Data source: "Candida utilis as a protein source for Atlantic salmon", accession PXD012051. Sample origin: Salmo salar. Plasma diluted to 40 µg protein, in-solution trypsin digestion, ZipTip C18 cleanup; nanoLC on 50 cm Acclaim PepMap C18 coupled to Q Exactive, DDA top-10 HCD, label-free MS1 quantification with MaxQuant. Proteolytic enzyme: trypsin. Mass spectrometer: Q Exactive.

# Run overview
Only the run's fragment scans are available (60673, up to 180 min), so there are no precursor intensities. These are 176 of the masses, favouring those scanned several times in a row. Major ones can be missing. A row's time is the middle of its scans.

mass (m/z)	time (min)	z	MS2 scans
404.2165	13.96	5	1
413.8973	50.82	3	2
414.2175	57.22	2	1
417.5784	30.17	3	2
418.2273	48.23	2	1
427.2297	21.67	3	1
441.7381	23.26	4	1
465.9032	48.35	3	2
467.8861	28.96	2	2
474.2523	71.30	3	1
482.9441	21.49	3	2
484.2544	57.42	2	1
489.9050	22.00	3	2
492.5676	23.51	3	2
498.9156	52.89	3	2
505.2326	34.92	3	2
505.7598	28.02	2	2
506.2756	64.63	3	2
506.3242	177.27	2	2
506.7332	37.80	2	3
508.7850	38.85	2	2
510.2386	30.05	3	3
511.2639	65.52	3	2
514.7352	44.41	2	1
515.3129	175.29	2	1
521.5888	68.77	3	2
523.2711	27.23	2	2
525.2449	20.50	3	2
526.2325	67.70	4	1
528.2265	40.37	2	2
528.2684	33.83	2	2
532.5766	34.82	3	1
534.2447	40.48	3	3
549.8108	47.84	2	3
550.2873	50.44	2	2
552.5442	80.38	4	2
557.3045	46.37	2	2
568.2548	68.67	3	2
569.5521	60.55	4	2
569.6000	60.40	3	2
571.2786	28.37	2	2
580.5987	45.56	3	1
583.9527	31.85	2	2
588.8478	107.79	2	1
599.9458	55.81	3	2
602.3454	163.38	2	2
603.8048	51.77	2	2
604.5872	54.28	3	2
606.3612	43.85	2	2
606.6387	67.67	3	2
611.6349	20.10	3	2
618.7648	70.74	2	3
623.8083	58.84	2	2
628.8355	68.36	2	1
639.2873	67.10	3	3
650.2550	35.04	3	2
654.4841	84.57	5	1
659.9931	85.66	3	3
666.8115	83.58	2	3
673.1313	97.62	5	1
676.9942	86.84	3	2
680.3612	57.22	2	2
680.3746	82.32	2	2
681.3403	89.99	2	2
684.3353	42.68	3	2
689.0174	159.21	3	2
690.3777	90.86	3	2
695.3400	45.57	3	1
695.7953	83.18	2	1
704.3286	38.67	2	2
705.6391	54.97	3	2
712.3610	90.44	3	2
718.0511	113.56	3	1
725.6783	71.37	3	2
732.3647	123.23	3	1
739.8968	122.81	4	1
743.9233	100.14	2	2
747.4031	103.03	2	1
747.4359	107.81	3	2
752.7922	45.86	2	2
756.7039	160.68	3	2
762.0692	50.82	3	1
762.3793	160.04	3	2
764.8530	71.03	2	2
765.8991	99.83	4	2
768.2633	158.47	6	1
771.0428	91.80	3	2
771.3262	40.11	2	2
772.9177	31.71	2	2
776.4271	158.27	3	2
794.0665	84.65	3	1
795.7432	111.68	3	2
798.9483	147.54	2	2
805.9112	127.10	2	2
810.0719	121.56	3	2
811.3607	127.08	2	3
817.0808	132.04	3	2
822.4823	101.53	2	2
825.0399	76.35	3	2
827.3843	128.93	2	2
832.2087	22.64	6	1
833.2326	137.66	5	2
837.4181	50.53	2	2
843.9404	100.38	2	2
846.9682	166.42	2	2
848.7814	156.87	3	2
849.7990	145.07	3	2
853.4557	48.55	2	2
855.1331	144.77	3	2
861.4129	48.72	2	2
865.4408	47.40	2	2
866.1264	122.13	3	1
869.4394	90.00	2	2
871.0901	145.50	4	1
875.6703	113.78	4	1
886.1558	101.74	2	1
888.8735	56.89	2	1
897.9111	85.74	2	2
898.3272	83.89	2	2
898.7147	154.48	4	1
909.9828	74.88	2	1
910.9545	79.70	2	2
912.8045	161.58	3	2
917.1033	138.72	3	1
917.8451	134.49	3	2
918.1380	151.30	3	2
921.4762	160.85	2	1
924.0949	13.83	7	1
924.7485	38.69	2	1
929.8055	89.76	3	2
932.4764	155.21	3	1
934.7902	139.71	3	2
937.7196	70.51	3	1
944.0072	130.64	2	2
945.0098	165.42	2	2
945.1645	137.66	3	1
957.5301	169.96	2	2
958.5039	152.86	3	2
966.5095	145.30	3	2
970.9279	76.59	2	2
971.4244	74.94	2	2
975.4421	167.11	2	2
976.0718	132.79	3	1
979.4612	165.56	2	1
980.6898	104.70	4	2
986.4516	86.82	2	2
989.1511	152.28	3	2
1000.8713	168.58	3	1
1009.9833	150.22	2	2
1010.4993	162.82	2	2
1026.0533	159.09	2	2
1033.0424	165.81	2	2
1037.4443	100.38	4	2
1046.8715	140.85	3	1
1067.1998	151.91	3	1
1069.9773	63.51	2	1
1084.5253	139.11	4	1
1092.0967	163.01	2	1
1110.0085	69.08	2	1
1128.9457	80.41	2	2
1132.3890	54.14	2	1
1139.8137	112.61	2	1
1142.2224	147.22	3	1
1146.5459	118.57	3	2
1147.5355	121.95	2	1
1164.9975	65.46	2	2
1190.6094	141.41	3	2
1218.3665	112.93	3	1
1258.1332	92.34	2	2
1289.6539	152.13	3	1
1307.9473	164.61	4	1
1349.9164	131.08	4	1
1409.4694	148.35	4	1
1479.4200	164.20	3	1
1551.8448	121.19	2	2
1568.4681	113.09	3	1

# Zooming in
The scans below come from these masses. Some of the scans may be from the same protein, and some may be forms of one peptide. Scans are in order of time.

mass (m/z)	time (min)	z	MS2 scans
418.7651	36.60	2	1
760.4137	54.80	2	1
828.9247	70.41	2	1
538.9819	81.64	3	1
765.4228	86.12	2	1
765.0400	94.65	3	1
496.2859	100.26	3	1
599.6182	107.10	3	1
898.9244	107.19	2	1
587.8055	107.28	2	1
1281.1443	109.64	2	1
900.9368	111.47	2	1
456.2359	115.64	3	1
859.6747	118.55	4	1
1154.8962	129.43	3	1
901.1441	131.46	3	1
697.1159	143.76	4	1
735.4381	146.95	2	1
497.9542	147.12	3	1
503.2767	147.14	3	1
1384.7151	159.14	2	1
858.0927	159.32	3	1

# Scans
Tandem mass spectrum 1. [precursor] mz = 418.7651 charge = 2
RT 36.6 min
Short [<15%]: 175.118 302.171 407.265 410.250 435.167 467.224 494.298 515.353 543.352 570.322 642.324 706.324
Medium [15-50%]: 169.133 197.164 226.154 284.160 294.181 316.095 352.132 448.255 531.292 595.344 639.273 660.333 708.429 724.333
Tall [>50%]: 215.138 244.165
Peptide matches: {"KITSLFK": "about even", "KLTSLFK": "about even"}
From: Angiotensinogen (ANGT, B5X4A7)
Assigned peaks (first sequence):
y2 +FK: 294.181
y3 +L: 407.265
y4 +S: 494.298
y5 +T: 595.344
y6 +I: 708.429
b5: 543.352
a5: 515.353
parent-NH3²⁺: 410.250

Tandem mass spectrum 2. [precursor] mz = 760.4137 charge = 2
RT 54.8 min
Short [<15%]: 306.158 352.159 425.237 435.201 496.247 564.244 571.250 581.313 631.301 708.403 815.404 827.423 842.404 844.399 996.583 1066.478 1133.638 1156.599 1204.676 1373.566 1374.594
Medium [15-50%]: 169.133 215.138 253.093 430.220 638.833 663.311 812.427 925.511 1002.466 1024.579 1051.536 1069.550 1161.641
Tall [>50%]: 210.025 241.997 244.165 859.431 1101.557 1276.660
Peptide matches: {"GRELLQDLVHDPK": "highly likely"}
From: Protein LEG1 homolog (LOC106571352, A0A1S3M9N9)
Assigned peaks:
y2 +PK: 244.165
y4 +HD: 496.247
y6 +LV: 708.403
b7: 812.427
b8 +L: 925.511
b9 +V: 1024.579
b10 +H: 1161.641
b10²⁺: 581.313
b11 +D: 1276.660
b11²⁺: 638.833
a9: 996.583
a10: 1133.638
internal-VHD: 352.159

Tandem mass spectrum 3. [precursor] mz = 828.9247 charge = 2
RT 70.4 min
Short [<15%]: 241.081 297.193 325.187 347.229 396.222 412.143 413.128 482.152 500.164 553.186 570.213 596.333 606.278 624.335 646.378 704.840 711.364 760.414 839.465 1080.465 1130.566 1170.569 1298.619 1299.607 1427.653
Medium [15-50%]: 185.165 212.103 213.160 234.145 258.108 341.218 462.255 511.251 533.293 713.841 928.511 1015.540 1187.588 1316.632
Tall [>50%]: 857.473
Peptide matches: {"VLQEGDSAPNIADLSK": "almost certain"}
From: Protein LEG1 homolog (LOC106571352, A0A1S3M9N9)
Assigned peaks:
y2 +SK: 234.145
y3 +L: 347.229
y4 +D: 462.255
y5 +A: 533.293
y6 +I: 646.378
y7 +N: 760.414
y8 +P: 857.473
y9 +A: 928.511
y10 +S: 1015.540
y11 +D: 1130.566
y12 +G: 1187.588
y13 +E: 1316.632
b2 +VL: 213.160
b3 +Q: 341.218
y8-H2O: 839.465
y12-NH3: 1170.569
y13-H2O: 1298.619
y13-NH3: 1299.607
y14-NH3: 1427.653
y14-H2O²⁺: 713.841
a2: 185.165
internal-PN: 212.103
internal-QE: 258.108
internal-PNI: 325.187
internal-APNI: 396.222
internal-PNIAD: 511.251
internal-PNIADL: 624.335

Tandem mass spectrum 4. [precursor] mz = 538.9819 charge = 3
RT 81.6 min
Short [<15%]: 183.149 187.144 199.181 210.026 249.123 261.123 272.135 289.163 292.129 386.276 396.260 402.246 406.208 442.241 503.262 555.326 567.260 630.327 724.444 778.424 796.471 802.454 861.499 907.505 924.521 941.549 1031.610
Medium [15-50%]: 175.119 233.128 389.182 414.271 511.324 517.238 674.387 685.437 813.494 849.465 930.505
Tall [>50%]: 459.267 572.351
Peptide matches: {"KTAIPYQQLLGLNR": "almost certain"}
From: Angiotensinogen (ANGT, B5X4A7)
Assigned peaks:
y1 +R: 175.119
y2 +N: 289.163
y3 +L: 402.246
y4 +G: 459.267
y5 +L: 572.351
y6 +L: 685.437
y7 +Q: 813.494
y8 +Q: 941.549
b4: 414.271
b5 +P: 511.324
b6 +Y: 674.387
b8 +QQ: 930.505
y2-NH3: 272.135
y4-NH3: 442.241
y5-NH3: 555.326
y7-NH3: 796.471
y8-NH3: 924.521
b4-H2O: 396.260
a4: 386.276
internal-PY-CO: 233.128
internal-PY: 261.123
internal-YQ: 292.129
internal-PYQ: 389.182
internal-PYQQ: 517.238
internal-PYQQL: 630.327

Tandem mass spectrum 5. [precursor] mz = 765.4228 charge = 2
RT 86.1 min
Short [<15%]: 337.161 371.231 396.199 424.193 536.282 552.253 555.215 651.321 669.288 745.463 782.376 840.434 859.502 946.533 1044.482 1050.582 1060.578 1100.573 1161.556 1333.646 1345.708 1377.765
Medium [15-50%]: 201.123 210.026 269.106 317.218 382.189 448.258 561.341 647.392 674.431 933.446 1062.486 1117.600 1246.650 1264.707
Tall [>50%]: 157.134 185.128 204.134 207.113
Peptide matches: {"AIVEGNSNAILMLGK": "almost certain"}
From: Angiotensinogen (ANGT, B5X4A7)
Assigned peaks:
y2 +GK: 204.134
y3 +L: 317.218
y4 +M: 448.258
y5 +L: 561.341
y6 +I: 674.431
y7 +A: 745.463
y8 +N: 859.502
y9 +S: 946.533
y10 +N: 1060.578
y11 +G: 1117.600
y12 +E: 1246.650
y13 +V: 1345.708
b2 +AI: 185.128
y11-NH3: 1100.573
a2: 157.134

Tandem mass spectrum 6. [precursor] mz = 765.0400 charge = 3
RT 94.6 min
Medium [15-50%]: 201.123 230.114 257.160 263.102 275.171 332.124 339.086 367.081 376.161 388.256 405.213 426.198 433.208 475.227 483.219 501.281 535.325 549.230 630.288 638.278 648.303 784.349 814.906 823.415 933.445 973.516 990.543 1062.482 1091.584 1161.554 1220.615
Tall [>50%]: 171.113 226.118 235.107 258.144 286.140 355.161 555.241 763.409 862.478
Peptide matches: {"AVDFSQPQEAETQVNNFIQK": "almost certain"}
From: Angiotensinogen (ANGT, B5X4A7)
Assigned peaks:
y2 +QK: 275.171
y3 +I: 388.256
y4 +F: 535.325
y6 +NN: 763.409
y7 +V: 862.478
y8 +Q: 990.543
y9 +T: 1091.584
y14²⁺: 823.415
b2 +AV: 171.113
b3 +D: 286.140
b4 +F: 433.208
b6 +SQ: 648.303
y2-H2O: 257.160
y8-NH3: 973.516
y14-NH3²⁺: 814.906
b6-H2O: 630.288
a3: 258.144
a4: 405.213
internal-QP: 226.118
internal-TQ: 230.114
internal-FS: 235.107
internal-DF: 263.102
internal-PQE: 355.161
internal-NNF: 376.161
internal-PQEA: 426.198
internal-VNNF: 475.227
internal-QPQE: 483.219
internal-PQEAE: 555.241

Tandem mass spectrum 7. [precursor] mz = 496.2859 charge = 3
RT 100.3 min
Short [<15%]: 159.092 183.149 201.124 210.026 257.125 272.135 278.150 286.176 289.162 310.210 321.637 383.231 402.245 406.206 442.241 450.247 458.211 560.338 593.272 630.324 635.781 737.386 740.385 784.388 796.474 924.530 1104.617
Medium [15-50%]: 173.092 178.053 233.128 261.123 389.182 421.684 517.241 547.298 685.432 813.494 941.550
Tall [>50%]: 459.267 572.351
Relative to scan 4, this peptide measures about 128.09 Da lighter. Shared peaks include that scan's y2, y3, y4, y5, y6, y7 and y8. Moved by the same mass: scan 4's b4 to 286.176 (b3 here), b5 to 383.231 (b4 here).
Peptide matches: {"TAIPYQQLLGLNR": "almost certain"}
From: Angiotensinogen (ANGT, B5X4A7)
Assigned peaks:
y2 +NR: 289.162
y3 +L: 402.245
y4 +G: 459.267
y5 +L: 572.351
y6 +L: 685.432
y7 +Q: 813.494
y8 +Q: 941.550
y9 +Y: 1104.617
b2 +TA: 173.092
b3 +I: 286.176
b4 +P: 383.231
y2-NH3: 272.135
y4-NH3: 442.241
y7-NH3: 796.474
y8-NH3: 924.530
internal-PY-CO: 233.128
internal-QQ: 257.125
internal-PY: 261.123
internal-PYQ: 389.182
internal-PYQQ: 517.241
internal-PYQQL: 630.324

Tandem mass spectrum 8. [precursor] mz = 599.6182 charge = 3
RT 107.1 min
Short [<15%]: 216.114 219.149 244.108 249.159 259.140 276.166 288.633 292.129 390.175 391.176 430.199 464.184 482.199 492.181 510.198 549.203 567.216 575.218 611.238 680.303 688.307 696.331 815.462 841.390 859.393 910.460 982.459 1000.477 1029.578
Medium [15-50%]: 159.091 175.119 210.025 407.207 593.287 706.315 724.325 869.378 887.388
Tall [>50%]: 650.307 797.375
Peptide matches: {"EENHTLYIFGWMTR": "almost certain"}
From: Protein LEG1 homolog (LOC106571352, A0A1S3M9N9)
Assigned peaks:
y1 +R: 175.119
y2 +T: 276.166
y3 +M: 407.207
y4 +W: 593.287
y5 +G: 650.307
y6 +F: 797.375
y7 +I: 910.460
b4: 510.198
b5 +T: 611.238
b6 +L: 724.325
b7 +Y: 887.388
b8 +I: 1000.477
y2-NH3: 259.140
y4-NH3²⁺: 288.633
b4-H2O: 492.181
b6-H2O: 706.315
b7-H2O: 869.378
b8-H2O: 982.459
a4: 482.199
a6: 696.331
a7: 859.393
internal-GW-CO: 216.114
internal-GW: 244.108
internal-FGW: 391.176
imm W: 159.091

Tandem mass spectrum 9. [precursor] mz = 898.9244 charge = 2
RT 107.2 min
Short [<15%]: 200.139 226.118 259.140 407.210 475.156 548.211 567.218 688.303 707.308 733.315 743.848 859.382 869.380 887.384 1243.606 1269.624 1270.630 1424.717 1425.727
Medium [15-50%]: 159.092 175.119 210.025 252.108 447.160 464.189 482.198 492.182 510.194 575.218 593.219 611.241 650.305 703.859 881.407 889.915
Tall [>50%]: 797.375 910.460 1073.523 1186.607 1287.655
The same neutral mass as scan 8, at another charge and at about the same time. The peaks in common include that scan's b4, b5, b7, y1, y3, y5, y6 and y7.
Peptide matches: {"EENHTLYIFGWMTR": "almost certain"}
From: Protein LEG1 homolog (LOC106571352, A0A1S3M9N9)
Assigned peaks:
y1 +R: 175.119
y3 +MT: 407.210
y5 +GW: 650.305
y6 +F: 797.375
y7 +I: 910.460
y8 +Y: 1073.523
y9 +L: 1186.607
y10 +T: 1287.655
y11 +H: 1424.717
b4: 510.194
b5 +T: 611.241
b7 +LY: 887.384
y2-NH3: 259.140
y10-NH3: 1270.630
y11-H2O²⁺: 703.859
b4-H2O: 492.182
b7-H2O: 869.380
a4: 482.198
parent-H2O²⁺: 889.915
internal-NH: 252.108
imm W: 159.092

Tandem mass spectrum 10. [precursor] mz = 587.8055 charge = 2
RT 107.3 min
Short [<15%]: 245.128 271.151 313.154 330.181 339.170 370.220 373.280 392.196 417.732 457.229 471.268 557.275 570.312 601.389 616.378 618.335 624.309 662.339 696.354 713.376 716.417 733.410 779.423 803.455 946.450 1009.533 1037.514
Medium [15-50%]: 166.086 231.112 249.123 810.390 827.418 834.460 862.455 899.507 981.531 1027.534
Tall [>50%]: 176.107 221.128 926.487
Peptide matches: {"FTVNRPFFF": "almost certain"}
From: Angiotensinogen (ANGT, B5X4A7)
Assigned peaks:
y1 +F: 166.086
y2 +F: 313.154
y4 +PF: 557.275
y5 +R: 713.376
y6 +N: 827.418
y7 +V: 926.487
y8 +T: 1027.534
b2 +FT: 249.123
b5 +VNR: 618.335
b7 +PF: 862.455
b8 +F: 1009.533
y5-NH3: 696.354
y6-NH3: 810.390
b2-H2O: 231.112
b3-H2O: 330.181
a2: 221.128
a7: 834.460
a8: 981.531
internal-PF: 245.128
internal-NR: 271.151
internal-VNR: 370.220
internal-PFF: 392.196
internal-TVNR: 471.268

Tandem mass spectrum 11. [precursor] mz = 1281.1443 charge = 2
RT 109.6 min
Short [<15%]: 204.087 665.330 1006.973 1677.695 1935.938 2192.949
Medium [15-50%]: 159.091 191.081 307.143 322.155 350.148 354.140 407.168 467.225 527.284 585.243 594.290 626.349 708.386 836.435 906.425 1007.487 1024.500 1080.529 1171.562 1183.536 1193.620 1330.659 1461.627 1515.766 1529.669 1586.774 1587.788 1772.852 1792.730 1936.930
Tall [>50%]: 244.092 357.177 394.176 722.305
Peptide matches: {"DQILGVYWAGQHLSLNTASISC(cam)K": "almost certain"}
From: Protein LEG1 homolog (LOC106571352, A0A1S3M9N9)
Assigned peaks:
y2 +C(cam)K: 307.143
y3 +S: 394.176
y5 +SI: 594.290
y6 +A: 665.330
y10: 1080.529
y11 +L: 1193.620
y12 +H: 1330.659
y14 +GQ: 1515.766
y15 +A: 1586.774
y16 +W: 1772.852
y17 +Y: 1935.938
b2 +DQ: 244.092
b3 +I: 357.177
b5 +LG: 527.284
b6 +V: 626.349
imm W: 159.091
y15 isotope: 1587.788
y17 isotope: 1936.930
Another precursor seems to contribute: YWGAAAYLQSGNDDHWVIDTDYDNYAIHYSC(cam)R (3+), giving b2 350.148, y4 585.243, y5 722.305, y7 906.425, y9 1183.536, y11 1461.627, y13 1677.695, y14 1792.730

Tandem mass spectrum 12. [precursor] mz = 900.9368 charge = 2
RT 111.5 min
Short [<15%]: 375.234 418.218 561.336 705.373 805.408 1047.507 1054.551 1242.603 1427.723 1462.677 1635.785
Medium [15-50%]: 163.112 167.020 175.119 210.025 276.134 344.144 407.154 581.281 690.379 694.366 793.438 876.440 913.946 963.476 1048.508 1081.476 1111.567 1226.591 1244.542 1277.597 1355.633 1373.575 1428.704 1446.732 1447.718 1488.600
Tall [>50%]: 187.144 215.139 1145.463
Peptide matches: {"AVFQEDGNFVIYGWR": "almost certain"}
From: Mannose-specific lectin (LOC106597230, A0A1S3QW80)
Assigned peaks:
y1 +R: 175.119
y3 +GW: 418.218
y4 +Y: 581.281
y5 +I: 694.366
y6 +V: 793.438
y8 +NF: 1054.551
y9 +G: 1111.567
y10 +D: 1226.591
y11 +E: 1355.633

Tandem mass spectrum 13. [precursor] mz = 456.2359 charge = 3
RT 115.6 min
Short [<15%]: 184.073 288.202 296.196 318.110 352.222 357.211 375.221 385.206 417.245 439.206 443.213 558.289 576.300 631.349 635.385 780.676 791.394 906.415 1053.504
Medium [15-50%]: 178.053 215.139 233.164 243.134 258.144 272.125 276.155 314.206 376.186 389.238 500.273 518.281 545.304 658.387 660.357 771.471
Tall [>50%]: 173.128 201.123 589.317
Peptide matches: {"SLLFDMAAEIEK": "almost certain"}
From: Angiotensinogen (ANGT, B5X4A7)
Assigned peaks:
y2 +EK: 276.155
y3 +I: 389.238
y4 +E: 518.281
y5 +A: 589.317
y6 +A: 660.357
y7 +M: 791.394
y8 +D: 906.415
b2 +SL: 201.123
b3 +L: 314.206
b5 +FD: 576.300
y2-H2O: 258.144
y4-H2O: 500.273
b3-H2O: 296.196
b5-H2O: 558.289
a2: 173.128
internal-EI-CO: 215.139
internal-EI: 243.134
internal-AAE: 272.125
internal-DMA: 318.110
internal-LFD: 376.186
internal-AAEI: 385.206
internal-AEIE: 443.213

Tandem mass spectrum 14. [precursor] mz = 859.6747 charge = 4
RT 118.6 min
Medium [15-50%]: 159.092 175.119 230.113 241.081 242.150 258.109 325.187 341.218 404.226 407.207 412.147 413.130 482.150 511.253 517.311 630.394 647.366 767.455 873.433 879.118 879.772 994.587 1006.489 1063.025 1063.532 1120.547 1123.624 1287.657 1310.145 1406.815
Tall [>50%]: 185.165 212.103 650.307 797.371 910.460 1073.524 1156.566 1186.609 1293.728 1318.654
Peptide matches: {"VLQEGDSAPNIADLSKEENHTLYIFGWMTR with an M+1 precursor": "more likely than not", "VLQEGDSAPN(deam)IADLSKEENHTLYIFGWMTR": "less likely"}
From: Protein LEG1 homolog (LOC106571352, A0A1S3M9N9)
Assigned peaks (first sequence):
y1 +R: 175.119
y3 +MT: 407.207
y5 +GW: 650.307
y6 +F: 797.371
y7 +I: 910.460
y8 +Y: 1073.524
y9 +L: 1186.609
y10 +T: 1287.657
y16²⁺: 1006.489
y17²⁺ +L: 1063.025
y18²⁺ +D: 1120.547
b3 +VLQ: 341.218
a2: 185.165
internal-PN: 212.103
internal-QE-CO: 230.113
internal-LQ: 242.150
internal-QE: 258.109
internal-PNI: 325.187
internal-PNIAD: 511.253
imm W: 159.092
y17²⁺ isotope: 1063.532

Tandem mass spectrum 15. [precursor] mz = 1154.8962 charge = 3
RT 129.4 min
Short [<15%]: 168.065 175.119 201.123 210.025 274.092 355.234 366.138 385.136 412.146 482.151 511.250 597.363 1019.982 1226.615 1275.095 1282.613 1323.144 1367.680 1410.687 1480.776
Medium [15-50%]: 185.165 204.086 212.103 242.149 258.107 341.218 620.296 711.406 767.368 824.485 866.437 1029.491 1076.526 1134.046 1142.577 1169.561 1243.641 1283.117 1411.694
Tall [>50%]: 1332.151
Peptide matches: {"VLQEGDSAPNIADLS(fo)KEENHTLYIFGWMTR": "less likely"}
From: Protein LEG1 homolog (LOC106571352, A0A1S3M9N9), if the peptide is right
Assigned peaks:
y1 +R: 175.119
y20²⁺: 1226.615
y22²⁺ +PN: 1332.151
y23²⁺ +A: 1367.680
b3 +VLQ: 341.218
b19²⁺: 1019.982
y22-H2O²⁺: 1323.144
a2: 185.165
internal-PNIAD: 511.250

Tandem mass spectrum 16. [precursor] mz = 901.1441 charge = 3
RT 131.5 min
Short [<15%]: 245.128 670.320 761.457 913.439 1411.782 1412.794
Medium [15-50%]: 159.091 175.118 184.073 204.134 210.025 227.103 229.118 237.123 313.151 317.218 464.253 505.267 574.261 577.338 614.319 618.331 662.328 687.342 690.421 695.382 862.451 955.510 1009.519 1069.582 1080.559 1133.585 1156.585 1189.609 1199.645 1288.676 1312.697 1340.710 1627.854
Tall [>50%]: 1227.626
Against scan 10, this peptide measures about 1526.81 Da heavier. Recurring here: scan 10's b5, b7 and b8.
Peptide matches: {"FTVNRPFFFAIVEGNSNAILM(ox)LGK": "almost certain"}
From: Angiotensinogen (ANGT, B5X4A7)
Assigned peaks:
y2 +GK: 204.134
y3 +L: 317.218
y4 +M(ox): 464.253
y5 +L: 577.338
y6 +I: 690.421
y7 +A: 761.457
y11: 1133.585
b5: 618.331
b7 +PF: 862.451
b8 +F: 1009.519
b8²⁺: 505.267
b9 +F: 1156.585
b10 +A: 1227.626
b10²⁺: 614.319
b11 +I: 1340.710
internal-VE: 229.118
internal-PF: 245.128

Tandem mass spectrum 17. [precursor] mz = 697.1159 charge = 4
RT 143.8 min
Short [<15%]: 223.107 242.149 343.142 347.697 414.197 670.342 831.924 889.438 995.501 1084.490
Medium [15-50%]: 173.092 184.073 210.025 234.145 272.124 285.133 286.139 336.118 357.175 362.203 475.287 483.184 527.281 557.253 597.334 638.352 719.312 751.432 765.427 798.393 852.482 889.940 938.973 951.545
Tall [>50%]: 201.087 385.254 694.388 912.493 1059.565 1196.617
Peptide matches: {"QKDSNTLLSPMNTFGSLVTLYLGASK": "highly likely"}
From: Angiotensinogen (ANGT, B5X4A7)
Assigned peaks:
y2 +SK: 234.145
y4 +GA: 362.203
y5 +L: 475.287
y6 +Y: 638.352
y7 +L: 751.432
y8 +T: 852.482
y9 +V: 951.545
y4-NH3²⁺: 173.092
internal-LGA: 242.149
internal-PMN: 343.142

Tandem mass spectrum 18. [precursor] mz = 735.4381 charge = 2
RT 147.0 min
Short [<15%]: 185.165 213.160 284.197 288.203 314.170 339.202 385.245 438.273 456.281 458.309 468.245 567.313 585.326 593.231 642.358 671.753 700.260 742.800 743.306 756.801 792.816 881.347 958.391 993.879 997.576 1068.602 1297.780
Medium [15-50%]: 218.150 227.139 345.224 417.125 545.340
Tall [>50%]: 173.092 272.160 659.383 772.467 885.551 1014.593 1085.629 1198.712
Peptide matches: {"TAVLAELLNSLGLR": "almost certain"}
From: Angiotensinogen (ANGT, B5X4A7)
Assigned peaks:
y2 +LR: 288.203
y3 +G: 345.224
y4 +L: 458.309
y5 +S: 545.340
y6 +N: 659.383
y7 +L: 772.467
y8 +L: 885.551
y9 +E: 1014.593
y10 +A: 1085.629
y11 +L: 1198.712
y12 +V: 1297.780
b2 +TA: 173.092
b3 +V: 272.160
b4 +L: 385.245
b5 +A: 456.281
b6 +E: 585.326
y6-NH3: 642.358
y9-NH3: 997.576
y10-NH3: 1068.602
b5-H2O: 438.273
b6-H2O: 567.313
internal-VL-CO: 185.165
internal-VL: 213.160
internal-AVL: 284.197
internal-LAE: 314.170

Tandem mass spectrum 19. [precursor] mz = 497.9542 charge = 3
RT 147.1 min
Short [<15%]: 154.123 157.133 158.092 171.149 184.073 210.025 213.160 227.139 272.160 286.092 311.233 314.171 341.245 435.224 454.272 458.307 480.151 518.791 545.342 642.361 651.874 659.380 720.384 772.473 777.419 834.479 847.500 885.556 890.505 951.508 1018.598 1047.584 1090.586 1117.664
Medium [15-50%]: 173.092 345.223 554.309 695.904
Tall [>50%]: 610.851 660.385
Compared with scan 18, this peptide measures about 21.98 Da heavier. Recurring here: scan 18's b2, b3, y3, y4, y5, y6, y7 and y8.
Peptide matches: {"TAVLAELLNSLGLR + a sodium ion in place of a proton (+21.982 Da) (site open)": "highly likely"}
From: Angiotensinogen (ANGT, B5X4A7)
Assigned peaks:
y3 +GLR: 345.223
y4 +L: 458.307
y5 +S: 545.342
y6 +N: 659.380
y7 +L: 772.473
y8 +L: 885.556
y9²⁺ +E(na): 518.791
y10²⁺ +A: 554.309
y11²⁺ +L: 610.851
y12²⁺ +V: 660.385
y13²⁺ +A: 695.904
b2 +TA: 173.092
b3 +V: 272.160
b7: 720.384
y1-NH3: 158.092
y6-NH3: 642.361
y10-NH3: 1090.586
y12-NH3²⁺: 651.874
internal-VL: 213.160
internal-VLAE(na): 435.224

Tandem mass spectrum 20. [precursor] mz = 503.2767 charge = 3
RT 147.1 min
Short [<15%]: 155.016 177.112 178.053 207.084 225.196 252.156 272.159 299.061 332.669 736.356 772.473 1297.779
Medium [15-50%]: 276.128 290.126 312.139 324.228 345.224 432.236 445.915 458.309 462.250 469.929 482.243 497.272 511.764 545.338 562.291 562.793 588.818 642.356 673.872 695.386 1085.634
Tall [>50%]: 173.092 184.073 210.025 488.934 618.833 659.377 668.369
Relative to scan 18, this peptide measures about 37.95 Da heavier. Shared peaks include scan 18's b2, b3, y3, y4, y5, y6 and y7.
Peptide matches: {"TAVLAELLNSLGLR with a calcium ion in place of two protons (+37.947 Da); the site is not settled": "highly likely"}
From: Angiotensinogen (ANGT, B5X4A7)
Assigned peaks:
y3 +GLR: 345.224
y4 +L: 458.309
y5 +S: 545.338
y6 +N: 659.377
y7 +L: 772.473
y10²⁺ +AE(ca)L: 562.291
y11²⁺ +L: 618.833
y12²⁺ +V: 668.369
y12³⁺: 445.915
b2 +TA: 173.092
b3 +V: 272.159
b7: 736.356
y6-NH3: 642.356
parent-H2O³⁺: 497.272
y10²⁺ isotope: 562.793

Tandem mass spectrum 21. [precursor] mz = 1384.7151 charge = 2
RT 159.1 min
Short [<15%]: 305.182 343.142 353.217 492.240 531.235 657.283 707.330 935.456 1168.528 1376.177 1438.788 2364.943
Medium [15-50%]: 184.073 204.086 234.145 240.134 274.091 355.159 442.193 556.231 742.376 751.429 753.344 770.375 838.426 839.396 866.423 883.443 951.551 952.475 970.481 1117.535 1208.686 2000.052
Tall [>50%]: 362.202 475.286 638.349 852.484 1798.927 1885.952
Relative to scan 17, this peptide measures about 17.02 Da lighter. Recurring here: scan 17's y2, y4, y5, y6, y7, y8 and y9.
Peptide matches: {"(pyro)-QKDSNTLLSPMNTFGSLVTLYLGASK": "almost certain"}
From: Angiotensinogen (ANGT, B5X4A7)
Assigned peaks:
y2 +SK: 234.145
y3 +A: 305.182
y4 +G: 362.202
y5 +L: 475.286
y6 +Y: 638.349
y7 +L: 751.429
y8 +T: 852.484
y9 +V: 951.551
y12 +GSL: 1208.686
y17: 1798.927
y18 +S: 1885.952
b2 +(pyro)-QK: 240.134
b3 +D: 355.159
b4 +S: 442.193
b5 +N: 556.231
b6 +T: 657.283
b7 +L: 770.375
b8 +L: 883.443
b9 +S: 970.481
b13²⁺: 707.330
y14-H2O: 1438.788
b7-NH3: 753.344
b8-NH3: 866.423
b9-H2O: 952.475
a7: 742.376
parent-NH3²⁺: 1376.177
internal-PMN: 343.142

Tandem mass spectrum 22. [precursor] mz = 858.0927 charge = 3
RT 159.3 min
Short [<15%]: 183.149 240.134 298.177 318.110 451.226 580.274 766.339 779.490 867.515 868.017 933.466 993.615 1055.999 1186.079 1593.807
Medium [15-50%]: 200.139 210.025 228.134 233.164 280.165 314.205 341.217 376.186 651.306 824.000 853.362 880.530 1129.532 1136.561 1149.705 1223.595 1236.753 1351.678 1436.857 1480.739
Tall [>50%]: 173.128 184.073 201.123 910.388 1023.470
Peptide matches: {"SLLFDMAAEIEKSLLGSDAEFER with an M+1 precursor": "almost certain"}
From: Angiotensinogen (ANGT, B5X4A7)
Assigned peaks:
y3 +FER: 451.226
y4 +E: 580.274
y5 +A: 651.306
y6 +D: 766.339
y7 +S: 853.362
y8 +G: 910.388
y9 +L: 1023.470
y10 +L: 1136.561
y11 +S: 1223.595
y12 +K: 1351.678
y13 +E: 1480.739
y14 +I: 1593.807
y19²⁺: 1055.999
y20²⁺ +F: 1129.532
y21²⁺ +L: 1186.079
b2 +SL: 201.123
b3 +L: 314.205
a2: 173.128
internal-DMA: 318.110
internal-LFD: 376.186

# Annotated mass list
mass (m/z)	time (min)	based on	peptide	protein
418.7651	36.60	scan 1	KITSLFK (I or L uncertain)	ANGT
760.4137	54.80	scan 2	GRELLQDLVHDPK	Protein LEG1 homolog (A0A1S3M9N9)
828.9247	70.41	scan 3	VLQEGDSAPNIADLSK	Protein LEG1 homolog (A0A1S3M9N9)
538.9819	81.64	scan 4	KTAIPYQQLLGLNR	ANGT
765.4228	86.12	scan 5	AIVEGNSNAILMLGK	ANGT
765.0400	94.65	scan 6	AVDFSQPQEAETQVNNFIQK	ANGT
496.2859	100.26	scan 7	TAIPYQQLLGLNR	ANGT
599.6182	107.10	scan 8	EENHTLYIFGWMTR	Protein LEG1 homolog (A0A1S3M9N9)
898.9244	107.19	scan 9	EENHTLYIFGWMTR	Protein LEG1 homolog (A0A1S3M9N9)
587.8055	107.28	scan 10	FTVNRPFFF	ANGT
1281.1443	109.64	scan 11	DQILGVYWAGQHLSLNTASISC(cam)K	Protein LEG1 homolog (A0A1S3M9N9)
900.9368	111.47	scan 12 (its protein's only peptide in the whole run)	AVFQEDGNFVIYGWR	Mannose-specific lectin (A0A1S3QW80) (rests on one peptide)
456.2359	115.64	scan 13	SLLFDMAAEIEK	ANGT
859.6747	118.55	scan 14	VLQEGDSAPNIADLSKEENHTLYIFGWMTR with an M+1 precursor (uncertain)	Protein LEG1 homolog (A0A1S3M9N9)
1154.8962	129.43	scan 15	VLQEGDSAPNIADLS(fo)KEENHTLYIFGWMTR (only a guess)	Protein LEG1 homolog (A0A1S3M9N9), if the peptide is right
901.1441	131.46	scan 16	FTVNRPFFFAIVEGNSNAILM(ox)LGK	ANGT
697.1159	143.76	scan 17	QKDSNTLLSPMNTFGSLVTLYLGASK	ANGT
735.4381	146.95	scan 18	TAVLAELLNSLGLR	ANGT
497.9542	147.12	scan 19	TAVLAELLNSLGLR with a sodium ion in place of a proton (+21.982 Da) (unlocalised)	ANGT
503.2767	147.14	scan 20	TAVLAELLNSLGLR with a calcium ion in place of two protons (+37.947 Da); the site is not settled	ANGT
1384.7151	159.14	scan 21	(pyro)-QKDSNTLLSPMNTFGSLVTLYLGASK	ANGT
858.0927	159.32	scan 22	SLLFDMAAEIEKSLLGSDAEFER with an M+1 precursor	ANGT

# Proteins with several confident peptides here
- Scans 1, 4, 5, 6, 7, 10, 13, 16, 17, 18, 19, 20, 21 and 22: 11 peptides of Angiotensinogen (ANGT, B5X4A7). These scans cover residues 82-95, 104-143, 210-229, 234-240, 368-390 and 430-453 of its 459 residues.
- Scans 2, 3, 8, 9, 11 and 14: 5 peptides of Protein LEG1 homolog (LOC106571352, A0A1S3M9N9). These scans cover residues 205-227, 274-303 and 329-341 of its 358 residues. Scan 15 may belong here too.